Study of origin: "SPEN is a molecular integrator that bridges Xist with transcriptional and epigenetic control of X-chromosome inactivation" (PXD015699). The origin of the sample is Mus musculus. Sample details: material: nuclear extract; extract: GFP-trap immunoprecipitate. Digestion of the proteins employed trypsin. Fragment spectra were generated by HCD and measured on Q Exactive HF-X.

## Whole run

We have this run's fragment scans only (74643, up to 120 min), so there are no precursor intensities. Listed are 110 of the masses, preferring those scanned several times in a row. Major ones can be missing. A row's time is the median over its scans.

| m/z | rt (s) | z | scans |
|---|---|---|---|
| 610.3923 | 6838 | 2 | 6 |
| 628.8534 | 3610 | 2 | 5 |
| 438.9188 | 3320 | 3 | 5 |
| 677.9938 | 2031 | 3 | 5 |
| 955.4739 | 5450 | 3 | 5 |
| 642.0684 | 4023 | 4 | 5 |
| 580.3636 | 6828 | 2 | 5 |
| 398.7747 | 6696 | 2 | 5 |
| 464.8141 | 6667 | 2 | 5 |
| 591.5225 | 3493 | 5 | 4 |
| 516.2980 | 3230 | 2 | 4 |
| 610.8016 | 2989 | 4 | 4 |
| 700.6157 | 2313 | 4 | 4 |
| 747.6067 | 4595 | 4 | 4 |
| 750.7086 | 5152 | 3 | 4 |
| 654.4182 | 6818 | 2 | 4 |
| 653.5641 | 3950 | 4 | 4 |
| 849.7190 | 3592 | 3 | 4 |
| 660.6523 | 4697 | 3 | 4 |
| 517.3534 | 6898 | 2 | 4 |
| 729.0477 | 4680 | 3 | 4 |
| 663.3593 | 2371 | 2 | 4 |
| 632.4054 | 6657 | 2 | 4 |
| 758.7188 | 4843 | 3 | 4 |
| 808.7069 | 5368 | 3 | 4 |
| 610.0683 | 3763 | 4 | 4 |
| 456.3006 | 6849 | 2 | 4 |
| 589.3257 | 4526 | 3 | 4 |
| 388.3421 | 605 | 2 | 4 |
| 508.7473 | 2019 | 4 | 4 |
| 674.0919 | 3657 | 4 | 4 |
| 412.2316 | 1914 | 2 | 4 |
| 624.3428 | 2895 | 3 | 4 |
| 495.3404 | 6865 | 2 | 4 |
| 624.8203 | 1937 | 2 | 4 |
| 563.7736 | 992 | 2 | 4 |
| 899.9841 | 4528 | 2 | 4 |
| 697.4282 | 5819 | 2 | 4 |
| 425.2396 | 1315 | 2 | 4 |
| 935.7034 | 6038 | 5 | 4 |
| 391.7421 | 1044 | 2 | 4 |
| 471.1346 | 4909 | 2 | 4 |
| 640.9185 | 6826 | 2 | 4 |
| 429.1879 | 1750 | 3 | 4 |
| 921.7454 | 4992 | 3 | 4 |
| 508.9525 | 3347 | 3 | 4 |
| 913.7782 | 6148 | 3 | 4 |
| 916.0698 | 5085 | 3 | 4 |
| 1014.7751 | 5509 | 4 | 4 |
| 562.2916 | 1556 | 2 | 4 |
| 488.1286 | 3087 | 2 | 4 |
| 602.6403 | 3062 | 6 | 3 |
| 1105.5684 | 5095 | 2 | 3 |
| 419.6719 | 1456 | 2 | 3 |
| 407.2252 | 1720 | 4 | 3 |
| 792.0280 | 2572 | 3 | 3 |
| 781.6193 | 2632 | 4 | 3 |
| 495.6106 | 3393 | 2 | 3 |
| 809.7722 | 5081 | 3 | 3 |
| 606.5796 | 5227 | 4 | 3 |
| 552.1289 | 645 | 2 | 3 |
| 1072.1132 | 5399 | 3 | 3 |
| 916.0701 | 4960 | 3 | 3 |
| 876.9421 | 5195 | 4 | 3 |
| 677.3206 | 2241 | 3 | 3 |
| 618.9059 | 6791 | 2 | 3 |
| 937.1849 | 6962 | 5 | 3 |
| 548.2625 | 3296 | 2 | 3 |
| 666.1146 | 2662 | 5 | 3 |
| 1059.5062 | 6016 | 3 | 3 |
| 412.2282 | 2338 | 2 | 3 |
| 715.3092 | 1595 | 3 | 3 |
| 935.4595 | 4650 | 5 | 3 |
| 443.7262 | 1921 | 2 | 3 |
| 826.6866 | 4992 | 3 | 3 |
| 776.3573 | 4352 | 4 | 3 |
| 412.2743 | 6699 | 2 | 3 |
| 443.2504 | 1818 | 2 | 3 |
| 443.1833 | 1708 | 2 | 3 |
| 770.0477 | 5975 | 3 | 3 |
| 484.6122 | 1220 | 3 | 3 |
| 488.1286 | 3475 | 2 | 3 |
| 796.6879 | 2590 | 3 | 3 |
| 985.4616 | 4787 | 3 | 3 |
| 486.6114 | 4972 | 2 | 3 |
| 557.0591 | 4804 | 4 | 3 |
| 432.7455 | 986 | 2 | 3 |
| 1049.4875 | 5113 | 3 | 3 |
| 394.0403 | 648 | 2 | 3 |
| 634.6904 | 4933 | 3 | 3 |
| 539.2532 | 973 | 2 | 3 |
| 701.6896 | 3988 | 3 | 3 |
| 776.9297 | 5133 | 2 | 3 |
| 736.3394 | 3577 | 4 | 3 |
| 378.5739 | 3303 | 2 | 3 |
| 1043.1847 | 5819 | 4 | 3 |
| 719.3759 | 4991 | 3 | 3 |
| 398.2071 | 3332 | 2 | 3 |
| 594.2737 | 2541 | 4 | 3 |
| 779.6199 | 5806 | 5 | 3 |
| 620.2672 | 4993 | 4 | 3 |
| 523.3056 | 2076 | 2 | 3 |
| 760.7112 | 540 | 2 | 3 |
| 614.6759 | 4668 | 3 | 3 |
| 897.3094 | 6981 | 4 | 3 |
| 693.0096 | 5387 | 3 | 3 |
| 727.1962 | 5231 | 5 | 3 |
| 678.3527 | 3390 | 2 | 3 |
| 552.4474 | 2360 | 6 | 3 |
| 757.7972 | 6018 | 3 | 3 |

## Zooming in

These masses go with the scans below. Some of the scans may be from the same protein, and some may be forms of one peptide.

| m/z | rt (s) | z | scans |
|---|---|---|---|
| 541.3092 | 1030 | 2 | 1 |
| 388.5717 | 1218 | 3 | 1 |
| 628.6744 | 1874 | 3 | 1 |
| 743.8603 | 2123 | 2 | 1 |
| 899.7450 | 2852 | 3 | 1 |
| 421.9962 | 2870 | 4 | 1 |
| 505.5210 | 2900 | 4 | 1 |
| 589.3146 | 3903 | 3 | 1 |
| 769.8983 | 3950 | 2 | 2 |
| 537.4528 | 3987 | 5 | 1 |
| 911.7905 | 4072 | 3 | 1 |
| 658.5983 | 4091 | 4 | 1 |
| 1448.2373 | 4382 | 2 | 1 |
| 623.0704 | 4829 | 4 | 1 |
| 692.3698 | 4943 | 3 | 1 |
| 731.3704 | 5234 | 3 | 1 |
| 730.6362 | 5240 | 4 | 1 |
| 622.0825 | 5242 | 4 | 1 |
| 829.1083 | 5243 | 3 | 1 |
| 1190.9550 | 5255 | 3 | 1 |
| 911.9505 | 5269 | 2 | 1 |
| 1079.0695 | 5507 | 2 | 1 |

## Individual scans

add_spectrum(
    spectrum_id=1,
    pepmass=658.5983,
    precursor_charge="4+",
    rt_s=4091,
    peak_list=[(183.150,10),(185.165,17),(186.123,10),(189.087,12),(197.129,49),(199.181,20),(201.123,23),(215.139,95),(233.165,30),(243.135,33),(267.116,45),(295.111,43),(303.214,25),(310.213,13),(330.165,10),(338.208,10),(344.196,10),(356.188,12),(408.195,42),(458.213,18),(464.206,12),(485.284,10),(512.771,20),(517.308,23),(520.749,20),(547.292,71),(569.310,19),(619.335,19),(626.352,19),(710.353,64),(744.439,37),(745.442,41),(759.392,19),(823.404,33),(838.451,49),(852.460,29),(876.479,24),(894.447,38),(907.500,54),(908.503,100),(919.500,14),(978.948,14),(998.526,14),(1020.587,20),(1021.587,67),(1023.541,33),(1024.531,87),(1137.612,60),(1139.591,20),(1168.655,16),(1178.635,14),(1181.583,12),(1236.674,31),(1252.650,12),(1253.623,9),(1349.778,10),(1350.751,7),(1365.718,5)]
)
Best hit: ELISGHGFAQNQLVIWKYPTMAK
Confidence: 0.90
Alternative assignments: none close
Identified fragments: 201.123 = y2-NH3 | 215.139 = a2 | 243.135 = b2 | 338.208 = b3-H2O | 512.771 = y8^2 | 547.292 = y5 | 569.310 = y9^2 | 710.353 = y6 | 759.392 = y20^3 | 823.404 = b8-H2O | 838.451 = y7 | 894.447 = b9-H2O | 1024.531 = y8 | 1137.612 = y9 | 1236.674 = y10 | 1349.778 = y11
Further peaks fit a co-eluting peptide: M[+15.9949]FLYNLTLQR, charge 2, m/z 657.85; its peaks: 295.111 = b2 | 408.195 = b3 | 517.308 = y4 | 744.439 = y6 | 907.500 = y7 | 1020.587 = y8

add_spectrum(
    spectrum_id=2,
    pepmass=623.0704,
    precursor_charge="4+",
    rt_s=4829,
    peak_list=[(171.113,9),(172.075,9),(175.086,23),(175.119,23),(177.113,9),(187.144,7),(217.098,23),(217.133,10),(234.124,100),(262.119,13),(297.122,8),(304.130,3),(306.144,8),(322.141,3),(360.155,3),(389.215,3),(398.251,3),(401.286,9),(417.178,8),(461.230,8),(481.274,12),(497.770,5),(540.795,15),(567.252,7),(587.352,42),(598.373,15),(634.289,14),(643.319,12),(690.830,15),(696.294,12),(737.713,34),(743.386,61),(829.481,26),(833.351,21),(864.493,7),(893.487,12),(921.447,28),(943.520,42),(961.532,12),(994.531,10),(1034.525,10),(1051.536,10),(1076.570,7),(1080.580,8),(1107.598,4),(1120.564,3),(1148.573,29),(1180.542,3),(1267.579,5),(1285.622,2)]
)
Best hit: NFPFERLYDLNHNEIGELIR
Confidence: 0.90
Alternative assignments: none close
Identified fragments: 171.113 = int. IG | 175.119 = y1 | 234.124 = a2 | 262.119 = b2 | 401.286 = y3 | 540.795 = y9^2 | 587.352 = y5 | 743.386 = y18^3 | 829.481 = y7 | 943.520 = y8 | 1080.580 = y9

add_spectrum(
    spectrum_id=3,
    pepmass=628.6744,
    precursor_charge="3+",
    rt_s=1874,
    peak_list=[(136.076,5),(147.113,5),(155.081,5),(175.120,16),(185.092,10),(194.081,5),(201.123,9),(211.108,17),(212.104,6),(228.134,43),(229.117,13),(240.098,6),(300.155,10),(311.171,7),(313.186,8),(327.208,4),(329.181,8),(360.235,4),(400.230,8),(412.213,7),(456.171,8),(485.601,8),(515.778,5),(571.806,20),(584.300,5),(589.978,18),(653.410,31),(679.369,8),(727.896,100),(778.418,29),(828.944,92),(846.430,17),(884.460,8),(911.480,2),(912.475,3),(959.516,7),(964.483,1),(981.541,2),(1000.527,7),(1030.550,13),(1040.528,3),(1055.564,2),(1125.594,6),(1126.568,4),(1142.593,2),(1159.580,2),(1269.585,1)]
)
Best hit: VQTTPSKPGGDRFIPQR
Confidence: 0.90
Alternative assignments: none close
Identified fragments: 155.081 = int. PG | 175.120 = y1 | 185.092 = int. PS | 211.108 = b2-NH3 | 212.104 = int. PGG | 228.134 = b2 | 300.155 = int. TTP | 311.171 = b3-H2O | 313.186 = int. PSK | 329.181 = b3 | 400.230 = y3 | 571.806 = y10^2 | 679.369 = y12^2 | 727.896 = y13^2 | 778.418 = y14^2 | 828.944 = y15^2 | 884.460 = y16-NH3^2

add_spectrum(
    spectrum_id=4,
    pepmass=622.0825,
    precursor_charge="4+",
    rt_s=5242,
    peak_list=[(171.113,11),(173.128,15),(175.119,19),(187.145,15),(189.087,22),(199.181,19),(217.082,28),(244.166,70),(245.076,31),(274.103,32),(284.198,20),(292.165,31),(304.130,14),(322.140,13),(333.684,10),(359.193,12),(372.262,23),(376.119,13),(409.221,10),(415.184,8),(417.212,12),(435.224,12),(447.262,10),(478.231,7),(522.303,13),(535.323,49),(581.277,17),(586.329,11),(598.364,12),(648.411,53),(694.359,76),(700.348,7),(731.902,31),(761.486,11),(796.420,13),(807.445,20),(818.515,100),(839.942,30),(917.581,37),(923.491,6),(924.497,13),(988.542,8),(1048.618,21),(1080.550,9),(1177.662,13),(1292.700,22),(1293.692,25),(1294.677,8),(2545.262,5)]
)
Best hit: MKGYTLLSEGIDEMVGIIYKPK
Confidence: 0.99
Alternative assignments: none close
Identified fragments: 171.113 = int. GI | 189.087 = int. SE-CO | 217.082 = int. SE | 244.166 = y2 | 245.076 = int. DE | 274.103 = int. SEG | 284.198 = int. GII | 292.165 = int. YK | 304.130 = int. GYT-H2O | 322.140 = int. GYT | 372.262 = y3 | 376.119 = int. DEM | 415.184 = int. EGID | 435.224 = int. GYTL | 447.262 = int. GIIY | 535.323 = y4 | 581.277 = b5 | 648.411 = y5 | 694.359 = b6 | 731.902 = y13^2 | 761.486 = y6 | 796.420 = y14^2 | 807.445 = b7 | 818.515 = y7 | 839.942 = y15^2 | 917.581 = y8 | 1048.618 = y9 | 1080.550 = b10 | 1177.662 = y10 | 1292.700 = y11

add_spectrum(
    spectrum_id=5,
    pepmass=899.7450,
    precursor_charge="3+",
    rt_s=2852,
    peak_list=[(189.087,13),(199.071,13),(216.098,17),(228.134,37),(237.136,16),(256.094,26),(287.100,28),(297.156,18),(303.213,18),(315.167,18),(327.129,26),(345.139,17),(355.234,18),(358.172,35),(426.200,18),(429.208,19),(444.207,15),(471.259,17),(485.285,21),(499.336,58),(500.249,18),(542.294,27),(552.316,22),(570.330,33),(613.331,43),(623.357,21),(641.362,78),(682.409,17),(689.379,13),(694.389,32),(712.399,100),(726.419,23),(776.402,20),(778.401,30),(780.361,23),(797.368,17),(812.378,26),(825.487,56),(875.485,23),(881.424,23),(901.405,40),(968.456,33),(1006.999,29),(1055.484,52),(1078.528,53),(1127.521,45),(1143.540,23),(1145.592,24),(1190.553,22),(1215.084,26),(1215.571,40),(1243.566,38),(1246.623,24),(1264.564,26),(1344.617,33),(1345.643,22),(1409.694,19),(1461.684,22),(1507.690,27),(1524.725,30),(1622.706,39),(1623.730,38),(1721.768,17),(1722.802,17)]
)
Best hit: VAGSEGSSSTLVDYTSTSSTGGS[+79.9663]PVRK
Confidence: 0.95
Alternative assignments: none close
Identified fragments: 216.098 = int. AGS | 228.134 = b3 | 297.156 = b4-H2O | 303.213 = y2 | 315.167 = b4 | 345.139 = int. AGSE | 426.200 = b5-H2O | 444.207 = b5 | 499.336 = y4 | 682.409 = y7-H3PO4 | 881.424 = y8 | 968.456 = y9 | 1055.484 = y10 | 1078.528 = y22-H3PO4^2 | 1127.521 = y22^2 | 1145.592 = y12-H3PO4 | 1190.553 = b13 | 1215.084 = y25-H3PO4^2 | 1243.566 = y12 | 1246.623 = y13-H3PO4 | 1344.617 = y13 | 1409.694 = y14-H3PO4 | 1507.690 = y14 | 1524.725 = y15-H3PO4 | 1622.706 = y15 | 1721.768 = y16

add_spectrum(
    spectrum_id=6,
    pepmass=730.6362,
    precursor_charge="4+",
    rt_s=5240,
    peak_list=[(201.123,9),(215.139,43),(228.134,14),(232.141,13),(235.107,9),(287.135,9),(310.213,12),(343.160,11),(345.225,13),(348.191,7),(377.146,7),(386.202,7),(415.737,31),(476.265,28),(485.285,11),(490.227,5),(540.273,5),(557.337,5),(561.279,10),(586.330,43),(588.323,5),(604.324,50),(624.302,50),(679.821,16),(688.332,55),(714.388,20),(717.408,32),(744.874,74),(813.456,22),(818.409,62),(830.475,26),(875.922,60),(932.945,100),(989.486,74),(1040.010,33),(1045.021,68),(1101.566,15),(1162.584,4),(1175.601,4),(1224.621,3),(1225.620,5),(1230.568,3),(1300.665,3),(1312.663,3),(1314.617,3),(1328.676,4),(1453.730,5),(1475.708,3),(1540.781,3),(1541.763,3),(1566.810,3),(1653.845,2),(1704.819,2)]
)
Best hit: GTQVYSPEKGRWTELGALDILQMLGR via the M+1 peak
Confidence: 0.90
Alternative assignments: none close
Identified fragments: 232.141 = y2 | 287.135 = b3 | 345.225 = y3 | 386.202 = b4 | 476.265 = y4 | 604.324 = y5 | 717.408 = y6 | 1045.021 = b19^2 | 1101.566 = b20^2

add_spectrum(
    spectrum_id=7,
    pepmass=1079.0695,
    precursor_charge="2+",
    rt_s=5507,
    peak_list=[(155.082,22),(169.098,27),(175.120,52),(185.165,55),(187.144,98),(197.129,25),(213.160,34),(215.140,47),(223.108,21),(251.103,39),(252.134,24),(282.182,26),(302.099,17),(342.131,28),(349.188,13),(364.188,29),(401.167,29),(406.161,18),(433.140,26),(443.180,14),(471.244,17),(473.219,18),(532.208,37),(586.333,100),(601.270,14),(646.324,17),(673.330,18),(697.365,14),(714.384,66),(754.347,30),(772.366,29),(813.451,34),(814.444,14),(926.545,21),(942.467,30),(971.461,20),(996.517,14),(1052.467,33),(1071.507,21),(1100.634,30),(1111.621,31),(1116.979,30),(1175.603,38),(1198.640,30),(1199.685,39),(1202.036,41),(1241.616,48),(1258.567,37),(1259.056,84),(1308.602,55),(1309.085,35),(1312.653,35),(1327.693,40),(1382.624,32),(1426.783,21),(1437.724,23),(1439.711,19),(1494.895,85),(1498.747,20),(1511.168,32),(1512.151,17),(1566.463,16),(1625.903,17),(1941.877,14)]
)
Best hit: MDGEVMPVVVVQNATVLDLK
Confidence: 0.90
Alternative assignments: none close
Identified fragments: 433.140 = b4 | 532.208 = b5 | 1100.634 = y10 | 1199.685 = y11 | 1494.895 = y14

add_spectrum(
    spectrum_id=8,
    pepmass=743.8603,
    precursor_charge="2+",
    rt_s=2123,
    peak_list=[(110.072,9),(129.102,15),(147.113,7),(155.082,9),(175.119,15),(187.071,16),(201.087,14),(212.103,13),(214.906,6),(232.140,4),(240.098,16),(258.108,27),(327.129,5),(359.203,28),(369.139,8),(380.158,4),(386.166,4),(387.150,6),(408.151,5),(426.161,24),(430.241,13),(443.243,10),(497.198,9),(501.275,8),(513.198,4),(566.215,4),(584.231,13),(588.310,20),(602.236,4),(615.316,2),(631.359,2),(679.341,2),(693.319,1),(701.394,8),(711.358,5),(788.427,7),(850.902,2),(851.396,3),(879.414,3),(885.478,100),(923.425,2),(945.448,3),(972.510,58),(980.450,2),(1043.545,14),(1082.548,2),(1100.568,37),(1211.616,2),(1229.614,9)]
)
Best hit: EGAEGASPSLSAAPSR
Confidence: 0.99
Alternative assignments: none close
Identified fragments: 175.119 = y1 | 187.071 = b2 | 201.087 = int. AE | 240.098 = b3-H2O | 258.108 = b3 | 359.203 = y3 | 369.139 = b4-H2O | 387.150 = b4 | 426.161 = b5-H2O | 430.241 = y4 | 443.243 = y9^2 | 497.198 = b6-H2O | 501.275 = y5 | 584.231 = b7-H2O | 588.310 = y6 | 602.236 = b7 | 615.316 = y13^2 | 679.341 = y15^2 | 701.394 = y7 | 788.427 = y8 | 885.478 = y9 | 972.510 = y10 | 1043.545 = y11 | 1082.548 = y12-H2O | 1100.568 = y12 | 1229.614 = y13

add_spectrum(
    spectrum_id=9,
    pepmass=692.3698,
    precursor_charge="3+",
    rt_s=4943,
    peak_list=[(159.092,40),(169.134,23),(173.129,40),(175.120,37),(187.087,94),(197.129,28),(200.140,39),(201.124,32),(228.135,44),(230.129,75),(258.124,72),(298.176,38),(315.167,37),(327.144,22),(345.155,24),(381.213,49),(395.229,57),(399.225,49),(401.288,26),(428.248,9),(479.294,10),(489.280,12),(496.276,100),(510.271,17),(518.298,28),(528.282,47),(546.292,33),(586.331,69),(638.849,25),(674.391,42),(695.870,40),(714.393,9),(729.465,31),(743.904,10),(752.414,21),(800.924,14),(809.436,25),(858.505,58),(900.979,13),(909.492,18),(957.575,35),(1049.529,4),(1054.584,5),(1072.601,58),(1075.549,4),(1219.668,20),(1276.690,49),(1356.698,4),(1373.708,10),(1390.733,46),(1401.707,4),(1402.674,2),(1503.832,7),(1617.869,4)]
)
Best hit: AWSLNLNGFDVEEAKILR
Confidence: 0.99
Alternative assignments: none close
Identified fragments: 159.092 = Imm-W | 173.129 = int. SL-CO | 175.120 = y1 | 200.140 = int. AK | 201.124 = int. SL | 228.135 = int. LN | 230.129 = a2 | 258.124 = b2 | 315.167 = int. SLN | 327.144 = b3-H2O | 345.155 = b3 | 401.288 = y3 | 428.248 = int. SLNL | 479.294 = y8^2 | 638.849 = y11^2 | 695.870 = y12^2 | 729.465 = y6 | 743.904 = y13-NH3^2 | 752.414 = y13^2 | 800.924 = y14-NH3^2 | 809.436 = y14^2 | 858.505 = y7 | 900.979 = y16-NH3^2 | 909.492 = y16^2 | 957.575 = y8 | 1054.584 = y9-H2O | 1072.601 = y9 | 1219.668 = y10 | 1276.690 = y11 | 1373.708 = y12-NH3 | 1390.733 = y12 | 1503.832 = y13 | 1617.869 = y14

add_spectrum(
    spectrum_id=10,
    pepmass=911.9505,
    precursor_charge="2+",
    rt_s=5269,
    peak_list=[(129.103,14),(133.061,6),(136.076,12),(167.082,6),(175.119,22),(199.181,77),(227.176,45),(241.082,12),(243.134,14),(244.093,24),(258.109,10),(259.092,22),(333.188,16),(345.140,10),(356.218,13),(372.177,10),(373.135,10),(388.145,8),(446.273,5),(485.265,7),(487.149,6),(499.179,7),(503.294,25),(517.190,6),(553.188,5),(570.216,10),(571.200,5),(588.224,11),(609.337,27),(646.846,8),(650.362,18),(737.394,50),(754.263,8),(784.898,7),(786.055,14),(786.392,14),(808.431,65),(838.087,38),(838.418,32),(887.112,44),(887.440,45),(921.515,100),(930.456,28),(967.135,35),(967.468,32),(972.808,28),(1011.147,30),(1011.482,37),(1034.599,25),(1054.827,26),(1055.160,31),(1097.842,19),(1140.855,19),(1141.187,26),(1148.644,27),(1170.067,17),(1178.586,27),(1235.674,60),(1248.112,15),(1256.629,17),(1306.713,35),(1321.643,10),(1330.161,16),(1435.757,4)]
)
Best hit: GDTDQASNILASFGLSAR
Confidence: 0.99
Alternative assignments: none close
Identified fragments: 175.119 = y1 | 333.188 = y3 | 345.140 = int. TDQ | 446.273 = y4 | 499.179 = b5-H2O | 503.294 = y5 | 517.190 = b5 | 570.216 = b6-H2O | 571.200 = b6-NH3 | 588.224 = b6 | 609.337 = y12-H2O^2 | 650.362 = y6 | 737.394 = y7 | 808.431 = y8 | 921.515 = y9 | 1034.599 = y10 | 1148.644 = y11 | 1235.674 = y12 | 1306.713 = y13

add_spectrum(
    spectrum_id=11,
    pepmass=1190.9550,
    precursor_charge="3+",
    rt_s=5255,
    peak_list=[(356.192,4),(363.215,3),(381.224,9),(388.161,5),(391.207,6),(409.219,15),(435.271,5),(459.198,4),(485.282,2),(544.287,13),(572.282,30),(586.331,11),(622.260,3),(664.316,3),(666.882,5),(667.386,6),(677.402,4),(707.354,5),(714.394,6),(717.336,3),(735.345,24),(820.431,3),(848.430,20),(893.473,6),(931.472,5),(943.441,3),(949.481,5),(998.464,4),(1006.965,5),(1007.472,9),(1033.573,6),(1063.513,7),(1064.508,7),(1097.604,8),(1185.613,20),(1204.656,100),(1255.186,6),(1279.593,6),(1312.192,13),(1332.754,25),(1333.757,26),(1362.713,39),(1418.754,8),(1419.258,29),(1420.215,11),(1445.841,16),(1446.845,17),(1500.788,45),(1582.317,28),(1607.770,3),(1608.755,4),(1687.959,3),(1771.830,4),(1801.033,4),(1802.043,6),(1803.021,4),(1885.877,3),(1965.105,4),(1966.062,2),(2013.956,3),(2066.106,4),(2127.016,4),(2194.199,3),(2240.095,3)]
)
Best hit: IASHYYITNDTVQTYNQLLKPTLSEIELFR
Confidence: 0.99
Alternative assignments: none close
Identified fragments: 356.192 = int. NQL | 381.224 = a4 | 388.161 = int. SHY | 391.207 = b4-H2O | 409.219 = b4 | 435.271 = y3 | 459.198 = int. ASHY | 544.287 = a5 | 572.282 = b5 | 666.882 = y11^2 | 667.386 = y11^2 13C | 677.402 = y5 | 707.354 = a6 | 717.336 = b6-H2O | 735.345 = b6 | 820.431 = a7 | 848.430 = b7 | 893.473 = y7 | 931.472 = b8-H2O | 949.481 = b8 | 998.464 = b17-NH3^2 | 1006.965 = b17^2 | 1007.472 = b17^2 13C | 1063.513 = b9 | 1064.508 = b9 13C | 1204.656 = y10 | 1279.593 = b11 | 1332.754 = y11 | 1333.757 = y11 13C | 1418.754 = y24^2 | 1445.841 = y12 | 1446.845 = y12 13C | 1607.770 = b14 | 1801.033 = y15 | 1802.043 = y15 13C

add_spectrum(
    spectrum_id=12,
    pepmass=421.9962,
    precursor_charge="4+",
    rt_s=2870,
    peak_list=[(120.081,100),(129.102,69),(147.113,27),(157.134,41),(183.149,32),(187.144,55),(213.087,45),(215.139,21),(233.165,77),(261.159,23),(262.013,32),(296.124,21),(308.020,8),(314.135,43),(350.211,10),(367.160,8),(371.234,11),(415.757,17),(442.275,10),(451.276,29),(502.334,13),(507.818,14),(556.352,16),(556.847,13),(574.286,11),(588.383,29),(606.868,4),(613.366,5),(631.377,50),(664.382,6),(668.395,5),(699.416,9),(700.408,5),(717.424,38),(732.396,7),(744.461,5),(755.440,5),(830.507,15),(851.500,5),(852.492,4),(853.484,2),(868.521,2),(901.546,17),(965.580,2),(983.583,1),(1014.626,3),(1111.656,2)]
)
Best hit: LFPDTPLALEANKKK
Confidence: 0.99
Alternative assignments: none close
Identified fragments: 120.081 = Imm-F | 129.102 = y1-H2O | 147.113 = y1 | 213.087 = int. PD | 233.165 = a2 | 261.159 = b2 | 296.124 = int. PDT-H2O | 314.135 = int. PDT | 350.211 = y6-H2O^2 | 371.234 = y10^3 | 415.757 = y7^2 | 442.275 = y8-H2O^2 | 451.276 = y8^2 | 507.818 = y9^2 | 574.286 = b5 | 588.383 = y5 | 606.868 = y11^2 | 664.382 = y12^2 | 699.416 = y6-H2O | 717.424 = y6 | 830.507 = y7 | 901.546 = y8 | 1014.626 = y9

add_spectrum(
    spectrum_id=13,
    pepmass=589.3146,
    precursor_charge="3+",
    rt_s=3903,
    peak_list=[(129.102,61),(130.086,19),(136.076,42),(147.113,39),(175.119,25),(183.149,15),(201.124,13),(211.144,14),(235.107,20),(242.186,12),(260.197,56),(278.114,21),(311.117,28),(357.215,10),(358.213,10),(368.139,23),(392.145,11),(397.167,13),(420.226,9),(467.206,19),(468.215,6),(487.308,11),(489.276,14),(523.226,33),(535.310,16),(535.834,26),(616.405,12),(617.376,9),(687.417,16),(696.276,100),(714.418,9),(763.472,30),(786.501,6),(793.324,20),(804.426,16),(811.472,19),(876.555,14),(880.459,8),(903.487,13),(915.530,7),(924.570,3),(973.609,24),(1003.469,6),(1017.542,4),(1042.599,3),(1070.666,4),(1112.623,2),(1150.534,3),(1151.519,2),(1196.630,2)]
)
Best hit: [+42.0106]-MHGVNDPPLFIKDIK
Confidence: 0.99
Alternative assignments: none close
Identified fragments: 129.102 = y1-H2O | 130.086 = y1-NH3 | 147.113 = y1 | 183.149 = int. PL-CO | 211.144 = int. PL | 242.186 = y2-H2O | 260.197 = y2 | 311.117 = b2 | 357.215 = y3-H2O | 358.213 = int. PLF | 368.139 = b3 | 397.167 = b7^2 | 467.206 = b4 | 487.308 = y8^2 | 535.834 = y9^2 | 616.405 = y5 | 696.276 = b6 | 714.418 = int. PLFIKD | 763.472 = y6 | 793.324 = b7 | 876.555 = y7 | 973.609 = y8 | 1003.469 = b9 | 1070.666 = y9 | 1150.534 = b10

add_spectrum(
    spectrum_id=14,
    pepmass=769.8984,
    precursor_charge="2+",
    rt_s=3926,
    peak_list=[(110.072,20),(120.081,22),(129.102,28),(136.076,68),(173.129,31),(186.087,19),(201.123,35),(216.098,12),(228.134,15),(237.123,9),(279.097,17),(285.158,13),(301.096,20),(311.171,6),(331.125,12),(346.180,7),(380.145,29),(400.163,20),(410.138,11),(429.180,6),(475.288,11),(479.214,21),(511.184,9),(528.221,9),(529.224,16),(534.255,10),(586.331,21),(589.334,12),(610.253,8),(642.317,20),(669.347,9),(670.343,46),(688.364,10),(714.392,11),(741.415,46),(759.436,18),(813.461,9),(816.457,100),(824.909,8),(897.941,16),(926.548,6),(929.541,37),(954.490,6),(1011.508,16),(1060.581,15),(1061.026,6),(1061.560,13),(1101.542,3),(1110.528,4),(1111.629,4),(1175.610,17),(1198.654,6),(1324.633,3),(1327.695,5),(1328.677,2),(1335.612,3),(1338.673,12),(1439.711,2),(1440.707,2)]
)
Best hit: VTYDMIGGLNSQLK
Confidence: 0.99
Alternative assignments: none close
Identified fragments: 129.102 = y1-H2O | 136.076 = Imm-Y | 173.129 = a2 | 201.123 = b2 | 216.098 = int. SQ | 228.134 = int. LN | 279.097 = int. YD | 285.158 = int. GLN | 346.180 = b3-H2O | 380.145 = int. TYD | 410.138 = int. YDM | 475.288 = y4 | 479.214 = b4 | 511.184 = int. TYDM | 589.334 = y5 | 610.253 = b5 | 759.436 = y7 | 816.457 = y8 | 929.541 = y9 | 1060.581 = y10 | 1175.610 = y11 | 1338.673 = y12 | 1439.711 = y13 | 1440.707 = y13 13C

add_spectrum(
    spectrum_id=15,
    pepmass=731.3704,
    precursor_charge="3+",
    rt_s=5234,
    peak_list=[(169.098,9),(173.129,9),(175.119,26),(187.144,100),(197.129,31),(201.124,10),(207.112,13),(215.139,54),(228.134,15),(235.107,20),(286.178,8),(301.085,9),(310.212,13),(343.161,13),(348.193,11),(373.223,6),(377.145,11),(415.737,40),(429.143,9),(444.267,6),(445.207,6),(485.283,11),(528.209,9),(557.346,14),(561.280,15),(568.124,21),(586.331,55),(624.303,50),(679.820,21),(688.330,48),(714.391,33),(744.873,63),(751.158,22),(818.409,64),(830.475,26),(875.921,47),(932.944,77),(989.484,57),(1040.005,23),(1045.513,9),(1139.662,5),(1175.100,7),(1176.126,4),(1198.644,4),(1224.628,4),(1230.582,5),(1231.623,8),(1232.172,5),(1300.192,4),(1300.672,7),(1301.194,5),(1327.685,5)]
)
Best hit: ITLNDFLQGMNDIRPSAMR
Confidence: 0.99
Alternative assignments: none close
Identified fragments: 175.119 = y1 | 187.144 = a2 | 197.129 = b2-H2O | 215.139 = b2 | 228.134 = int. LN | 310.212 = b3-H2O | 343.161 = int. LND | 377.145 = int. NDF | 415.737 = y7^2 | 561.280 = y5 | 624.303 = y11^2 | 679.820 = y12-NH3^2 | 688.330 = y12^2 | 744.873 = y13^2 | 818.409 = y14^2 | 830.475 = y7 | 875.921 = y15^2 | 932.944 = y16^2 | 989.484 = y17^2 | 1040.005 = y18^2 | 1230.582 = b11-NH3

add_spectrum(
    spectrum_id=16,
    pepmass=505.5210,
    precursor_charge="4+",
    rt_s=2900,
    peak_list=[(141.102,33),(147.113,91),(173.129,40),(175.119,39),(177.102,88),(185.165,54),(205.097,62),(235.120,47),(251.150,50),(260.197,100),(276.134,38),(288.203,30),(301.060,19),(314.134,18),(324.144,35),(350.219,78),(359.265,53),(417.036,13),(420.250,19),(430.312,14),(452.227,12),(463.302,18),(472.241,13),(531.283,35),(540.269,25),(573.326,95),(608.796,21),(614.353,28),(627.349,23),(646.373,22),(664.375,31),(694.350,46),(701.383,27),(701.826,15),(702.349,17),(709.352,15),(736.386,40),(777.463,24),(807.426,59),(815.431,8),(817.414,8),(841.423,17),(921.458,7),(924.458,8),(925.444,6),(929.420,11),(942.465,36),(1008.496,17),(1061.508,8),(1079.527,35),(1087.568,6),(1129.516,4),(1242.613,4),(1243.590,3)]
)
Best hit: VIHLSNLPHSGYSDS[-18.0106]AVLK
Confidence: 0.35
Alternative assignments: VIHLSNLPHSGYSD[-18.0106]SAVLK, 0.30; VIHLSNLPHSGYS[-18.0106]DSAVLK, 0.20
The site of the modification is ambiguous.
Identified fragments (best match): 147.113 = y1 | 185.165 = a2 | 260.197 = y2 | 350.219 = b3 | 359.265 = y3 | 452.227 = y9-H2O^2 | 463.302 = b4 | 614.353 = y6 | 646.373 = b6-H2O | 664.375 = b6 | 701.383 = y7 | 777.463 = b7 | 1008.496 = y10 | 1242.613 = y12

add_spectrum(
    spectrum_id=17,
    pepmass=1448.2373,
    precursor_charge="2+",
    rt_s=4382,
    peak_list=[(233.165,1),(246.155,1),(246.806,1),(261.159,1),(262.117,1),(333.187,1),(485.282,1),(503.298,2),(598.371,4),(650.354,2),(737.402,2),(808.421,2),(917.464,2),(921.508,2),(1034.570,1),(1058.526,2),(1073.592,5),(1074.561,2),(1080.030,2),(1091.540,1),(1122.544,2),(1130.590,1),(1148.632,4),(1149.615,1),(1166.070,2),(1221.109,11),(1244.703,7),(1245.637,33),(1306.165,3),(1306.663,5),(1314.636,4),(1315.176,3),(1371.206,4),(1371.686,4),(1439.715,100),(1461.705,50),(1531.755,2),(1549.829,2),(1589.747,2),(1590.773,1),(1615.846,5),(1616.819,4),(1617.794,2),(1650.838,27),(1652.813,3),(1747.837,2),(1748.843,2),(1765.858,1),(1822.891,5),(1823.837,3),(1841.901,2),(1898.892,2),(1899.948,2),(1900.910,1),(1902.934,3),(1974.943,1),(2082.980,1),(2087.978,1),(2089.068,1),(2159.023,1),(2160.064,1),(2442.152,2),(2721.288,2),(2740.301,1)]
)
Against scan 10, the neutral mass is about 1072.57 Da heavier. The peaks in common include that scan's y3, y5, y6, y7, y8, y9 and y11. Shifted by that mass: scan 10's b5 to 1589.747 (b15 here).
Best hit: GPLPLSSQHRGDTDQASNILASFGLSAR
Confidence: 0.99
Alternative assignments: none close
Identified fragments: 246.155 = y2 | 333.187 = y3 | 485.282 = y5-H2O | 503.298 = y5 | 650.354 = y6 | 737.402 = y7 | 808.421 = y8 | 921.508 = y9 | 1058.526 = y20^2 | 1073.592 = b10 | 1080.030 = b21^2 | 1122.544 = y21^2 | 1130.590 = b11 | 1148.632 = y11 | 1166.070 = y22^2 | 1245.637 = b12 | 1306.165 = y25-NH3^2 | 1306.663 = y25-NH3^2 13C | 1314.636 = y25^2 | 1371.206 = y26^2 | 1439.715 = prec-NH3^2 | 1461.705 = b14 | 1589.747 = b15 | 1650.838 = y16 | 1747.837 = b17 | 1748.843 = y17-NH3 | 1765.858 = y17 | 1822.891 = y18 | 1974.943 = b19

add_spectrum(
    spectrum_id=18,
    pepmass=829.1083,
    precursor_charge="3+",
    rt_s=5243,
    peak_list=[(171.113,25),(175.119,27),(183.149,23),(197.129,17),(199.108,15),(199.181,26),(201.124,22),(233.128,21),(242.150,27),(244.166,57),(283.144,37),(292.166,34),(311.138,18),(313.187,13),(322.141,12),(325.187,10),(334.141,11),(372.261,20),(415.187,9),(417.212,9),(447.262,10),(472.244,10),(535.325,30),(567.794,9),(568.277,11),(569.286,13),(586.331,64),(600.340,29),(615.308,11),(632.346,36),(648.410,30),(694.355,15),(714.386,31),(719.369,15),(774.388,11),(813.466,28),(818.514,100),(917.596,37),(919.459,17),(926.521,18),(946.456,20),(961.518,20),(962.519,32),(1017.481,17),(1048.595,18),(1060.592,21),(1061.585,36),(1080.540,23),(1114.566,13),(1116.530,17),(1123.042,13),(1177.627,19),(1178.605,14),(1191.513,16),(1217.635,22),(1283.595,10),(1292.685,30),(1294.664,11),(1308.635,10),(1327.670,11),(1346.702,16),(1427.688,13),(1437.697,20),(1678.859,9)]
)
Same neutral mass as scan 4, in a different charge state and at about the same time. The peaks in common include that scan's b10, y2, y3, y4, y5, y7, y8 and y11.
Best hit: MKGYTLLSEGIDEMVGIIYKPK
Confidence: 0.99
Alternative assignments: none close
Identified fragments: 244.166 = y2 | 322.141 = int. GYT | 372.261 = y3 | 447.262 = int. GIIY | 535.325 = y4 | 648.410 = y5 | 694.355 = b6 | 818.514 = y7 | 917.596 = y8 | 919.459 = b17^2 | 1080.540 = b10 | 1177.627 = y21^2 | 1292.685 = y11 | 1308.635 = b12 | 1437.697 = b13 | 1678.859 = y15

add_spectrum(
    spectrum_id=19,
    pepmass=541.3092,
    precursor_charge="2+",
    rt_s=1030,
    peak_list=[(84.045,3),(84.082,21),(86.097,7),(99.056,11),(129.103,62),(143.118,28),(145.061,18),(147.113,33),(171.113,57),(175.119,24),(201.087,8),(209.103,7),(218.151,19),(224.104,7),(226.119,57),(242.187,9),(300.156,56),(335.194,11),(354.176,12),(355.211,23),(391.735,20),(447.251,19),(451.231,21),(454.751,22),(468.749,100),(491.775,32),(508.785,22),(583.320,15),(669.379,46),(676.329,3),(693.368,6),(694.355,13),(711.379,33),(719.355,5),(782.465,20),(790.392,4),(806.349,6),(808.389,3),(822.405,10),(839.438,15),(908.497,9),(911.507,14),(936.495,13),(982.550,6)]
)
Best hit: VAELKGHTAR
Confidence: 0.99
Alternative assignments: none close
Identified fragments: 84.045 = Imm-E-H2O | 84.082 = Imm-K-NH3 | 86.097 = Imm-L/I | 143.118 = a2 | 171.113 = b2 | 175.119 = y1 | 300.156 = b3 | 335.194 = y6^2 | 391.735 = y7^2 | 447.251 = y8-H2O^2 | 491.775 = y9^2 | 669.379 = y6 | 782.465 = y7 | 911.507 = y8 | 982.550 = y9
Further peaks fit a co-eluting peptide: GSPQQIDHAK, charge 2, m/z 540.77; its peaks: 145.061 = b2 | 147.113 = y1 | 218.151 = y2 | 355.211 = y3 | 583.320 = y5 | 711.379 = y6 | 839.438 = y7 | 936.495 = y8

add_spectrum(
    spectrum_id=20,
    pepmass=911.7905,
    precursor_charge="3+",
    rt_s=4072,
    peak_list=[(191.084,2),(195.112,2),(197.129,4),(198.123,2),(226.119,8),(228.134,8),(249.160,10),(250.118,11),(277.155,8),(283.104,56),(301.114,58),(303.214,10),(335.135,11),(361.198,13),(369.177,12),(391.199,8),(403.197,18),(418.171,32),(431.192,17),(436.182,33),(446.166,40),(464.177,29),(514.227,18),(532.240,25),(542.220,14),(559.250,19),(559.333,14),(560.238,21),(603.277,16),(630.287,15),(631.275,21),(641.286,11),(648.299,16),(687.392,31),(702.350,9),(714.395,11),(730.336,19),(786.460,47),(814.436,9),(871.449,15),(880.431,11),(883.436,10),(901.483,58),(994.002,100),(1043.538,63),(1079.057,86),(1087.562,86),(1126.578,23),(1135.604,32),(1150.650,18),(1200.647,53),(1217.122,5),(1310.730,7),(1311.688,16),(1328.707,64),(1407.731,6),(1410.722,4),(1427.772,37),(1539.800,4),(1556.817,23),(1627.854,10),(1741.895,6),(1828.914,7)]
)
Best hit: EGNYLAVGTSNAEVQLWDVQQQKR
Confidence: 0.99
Alternative assignments: none close
Identified fragments: 228.134 = int. VQ | 249.160 = int. YL-CO | 277.155 = int. YL | 283.104 = b3-H2O | 301.114 = b3 | 303.214 = y2 | 335.135 = int. GNY | 391.199 = int. NYL | 436.182 = a4 | 446.166 = b4-H2O | 464.177 = b4 | 559.250 = b5-H2O | 559.333 = y4 | 560.238 = b5-NH3 | 630.287 = b6-H2O | 631.275 = b6-NH3 | 648.299 = b6 | 687.392 = y5 | 714.395 = y11^2 | 730.336 = b7-NH3 | 786.460 = y6 | 814.436 = y13^2 | 871.449 = y14^2 | 901.483 = y7 | 994.002 = y17^2 | 1043.538 = y18^2 | 1079.057 = y19^2 | 1087.562 = y8 | 1135.604 = y20^2 | 1200.647 = y9 | 1217.122 = y21^2 | 1311.688 = y10-NH3 | 1328.707 = y10 | 1427.772 = y11 | 1539.800 = y12-NH3 | 1556.817 = y12 | 1627.854 = y13 | 1741.895 = y14 | 1828.914 = y15

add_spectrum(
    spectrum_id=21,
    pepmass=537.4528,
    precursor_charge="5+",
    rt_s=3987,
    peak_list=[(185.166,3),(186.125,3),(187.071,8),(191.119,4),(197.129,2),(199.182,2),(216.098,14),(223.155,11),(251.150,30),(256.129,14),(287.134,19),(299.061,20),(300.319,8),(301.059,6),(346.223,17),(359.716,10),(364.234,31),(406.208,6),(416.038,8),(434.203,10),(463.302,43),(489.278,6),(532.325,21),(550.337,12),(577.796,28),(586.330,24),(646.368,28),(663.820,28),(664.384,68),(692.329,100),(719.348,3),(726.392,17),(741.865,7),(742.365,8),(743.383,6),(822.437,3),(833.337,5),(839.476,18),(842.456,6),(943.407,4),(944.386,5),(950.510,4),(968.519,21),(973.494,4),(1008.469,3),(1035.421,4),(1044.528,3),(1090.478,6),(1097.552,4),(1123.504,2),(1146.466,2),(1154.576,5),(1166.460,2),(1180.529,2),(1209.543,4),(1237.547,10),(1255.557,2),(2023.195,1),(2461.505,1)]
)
Best hit: SQAFIEMETREDAMAMVDHCLKK
Confidence: 0.90
Alternative assignments: none close
Identified fragments: 216.098 = b2 | 287.134 = b3 | 406.208 = a4 | 434.203 = b4 | 743.383 = y6 | 842.456 = y7 | 973.494 = y8 | 1044.528 = y9
Further peaks fit a co-eluting peptide: HLLVSNVGGDGEEIERFFK, charge 4, m/z 537.28; its peaks: 251.150 = b2 | 364.234 = b3 | 463.302 = b4 | 550.337 = b5 | 726.392 = y5 | 839.476 = y6 | 968.519 = y7 | 1154.576 = y9

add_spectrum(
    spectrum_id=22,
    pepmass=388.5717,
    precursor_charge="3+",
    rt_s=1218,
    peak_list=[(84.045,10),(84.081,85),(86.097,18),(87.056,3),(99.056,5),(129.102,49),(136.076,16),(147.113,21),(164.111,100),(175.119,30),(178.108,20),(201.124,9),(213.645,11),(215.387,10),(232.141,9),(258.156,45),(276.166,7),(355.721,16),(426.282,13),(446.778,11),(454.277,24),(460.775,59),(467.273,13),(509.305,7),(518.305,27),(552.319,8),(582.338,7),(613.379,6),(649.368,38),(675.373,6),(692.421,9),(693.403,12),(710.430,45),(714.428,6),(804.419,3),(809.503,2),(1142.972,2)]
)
Best hit: RTPVPVRGGPK
Confidence: 0.99
Alternative assignments: none close
Identified fragments: 84.081 = Imm-K-NH3 | 129.102 = y1-H2O | 147.113 = y1 | 178.108 = b3^2 | 258.156 = b2 | 276.166 = b5^2 | 355.721 = y7^2 | 426.282 = a4 | 454.277 = b4 | 460.775 = b9^2 | 467.273 = int. PVRGG | 509.305 = b10^2 | 613.379 = y6 | 693.403 = y7-NH3 | 710.430 = y7 | 809.503 = y8

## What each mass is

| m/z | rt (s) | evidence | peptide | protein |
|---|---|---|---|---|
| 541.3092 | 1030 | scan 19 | VAELKGHTAR | Cdc20 |
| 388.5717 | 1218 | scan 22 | RTPVPVRGGPK | Ilf3 |
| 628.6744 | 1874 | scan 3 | VQTTPSKPGGDRFIPQR | Cdc20 |
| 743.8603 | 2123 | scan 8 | EGAEGASPSLSAAPSR | Afg2a |
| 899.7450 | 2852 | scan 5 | VAGSEGSSSTLVDYTSTSSTGGS[+79.9663]PVRK | Rbbp6 |
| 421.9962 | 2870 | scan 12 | LFPDTPLALEANKKK | Ilf3 |
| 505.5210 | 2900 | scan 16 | VIHLSNLPHSGYSDS[-18.0106]AVLK (site uncertain) | Matr3 |
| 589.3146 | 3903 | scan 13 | [+42.0106]-MHGVNDPPLFIKDIK | Nabp1 |
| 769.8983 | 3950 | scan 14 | VTYDMIGGLNSQLK | Afg2a |
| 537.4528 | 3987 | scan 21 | SQAFIEMETREDAMAMVDHCLKK | Matr3 |
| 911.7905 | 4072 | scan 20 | EGNYLAVGTSNAEVQLWDVQQQKR | Cdc20 |
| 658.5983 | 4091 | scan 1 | ELISGHGFAQNQLVIWKYPTMAK | Cdc20 |
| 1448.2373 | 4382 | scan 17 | GPLPLSSQHRGDTDQASNILASFGLSAR | Matr3 |
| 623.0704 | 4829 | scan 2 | NFPFERLYDLNHNEIGELIR | Snrnp200 |
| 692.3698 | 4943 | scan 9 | AWSLNLNGFDVEEAKILR | Cdc20 |
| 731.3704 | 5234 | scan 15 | ITLNDFLQGMNDIRPSAMR | Afg2a |
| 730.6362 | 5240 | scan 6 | GTQVYSPEKGRWTELGALDILQMLGR via the M+1 peak | Snrnp200 |
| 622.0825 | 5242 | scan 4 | MKGYTLLSEGIDEMVGIIYKPK | Snrnp200 |
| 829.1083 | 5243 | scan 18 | MKGYTLLSEGIDEMVGIIYKPK | Snrnp200 |
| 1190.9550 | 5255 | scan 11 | IASHYYITNDTVQTYNQLLKPTLSEIELFR | Snrnp200 |
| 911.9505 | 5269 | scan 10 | GDTDQASNILASFGLSAR | Matr3 |
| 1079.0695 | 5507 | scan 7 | MDGEVMPVVVVQNATVLDLK | Snrnp25 |

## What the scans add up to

- Scans 1, 3, 9, 19 and 20: 5 peptides of Cell division cycle protein 20 homolog (Cdc20, Q9JJ66). These scans cover residues 67-83, 115-132, 237-260 and 413-445 of its 499 residues.
- Scans 2, 4, 6, 11 and 18: 4 peptides of U5 small nuclear ribonucleoprotein 200 kDa helicase (Snrnp200, Q6P4T2). These scans cover residues 84-105, 830-855, 987-1016 and 1147-1166 of its 2136 residues.
- Scans 8, 14 and 15: 3 peptides of ATPase family gene 2 protein homolog A (Afg2a, Q3UMC0). These scans cover residues 12-27, 350-363 and 597-615 of its 893 residues.
- Scans 10, 16, 17 and 21: 4 peptides of Matrin-3 (Matr3, Q8K310). These scans cover residues 93-120, 497-515 and 533-555 of its 846 residues.
- Scans 12 and 22: 2 peptides of Interleukin enhancer-binding factor 3 (Ilf3, Q9Z1X4). These scans cover residues 588-613 of its 898 residues.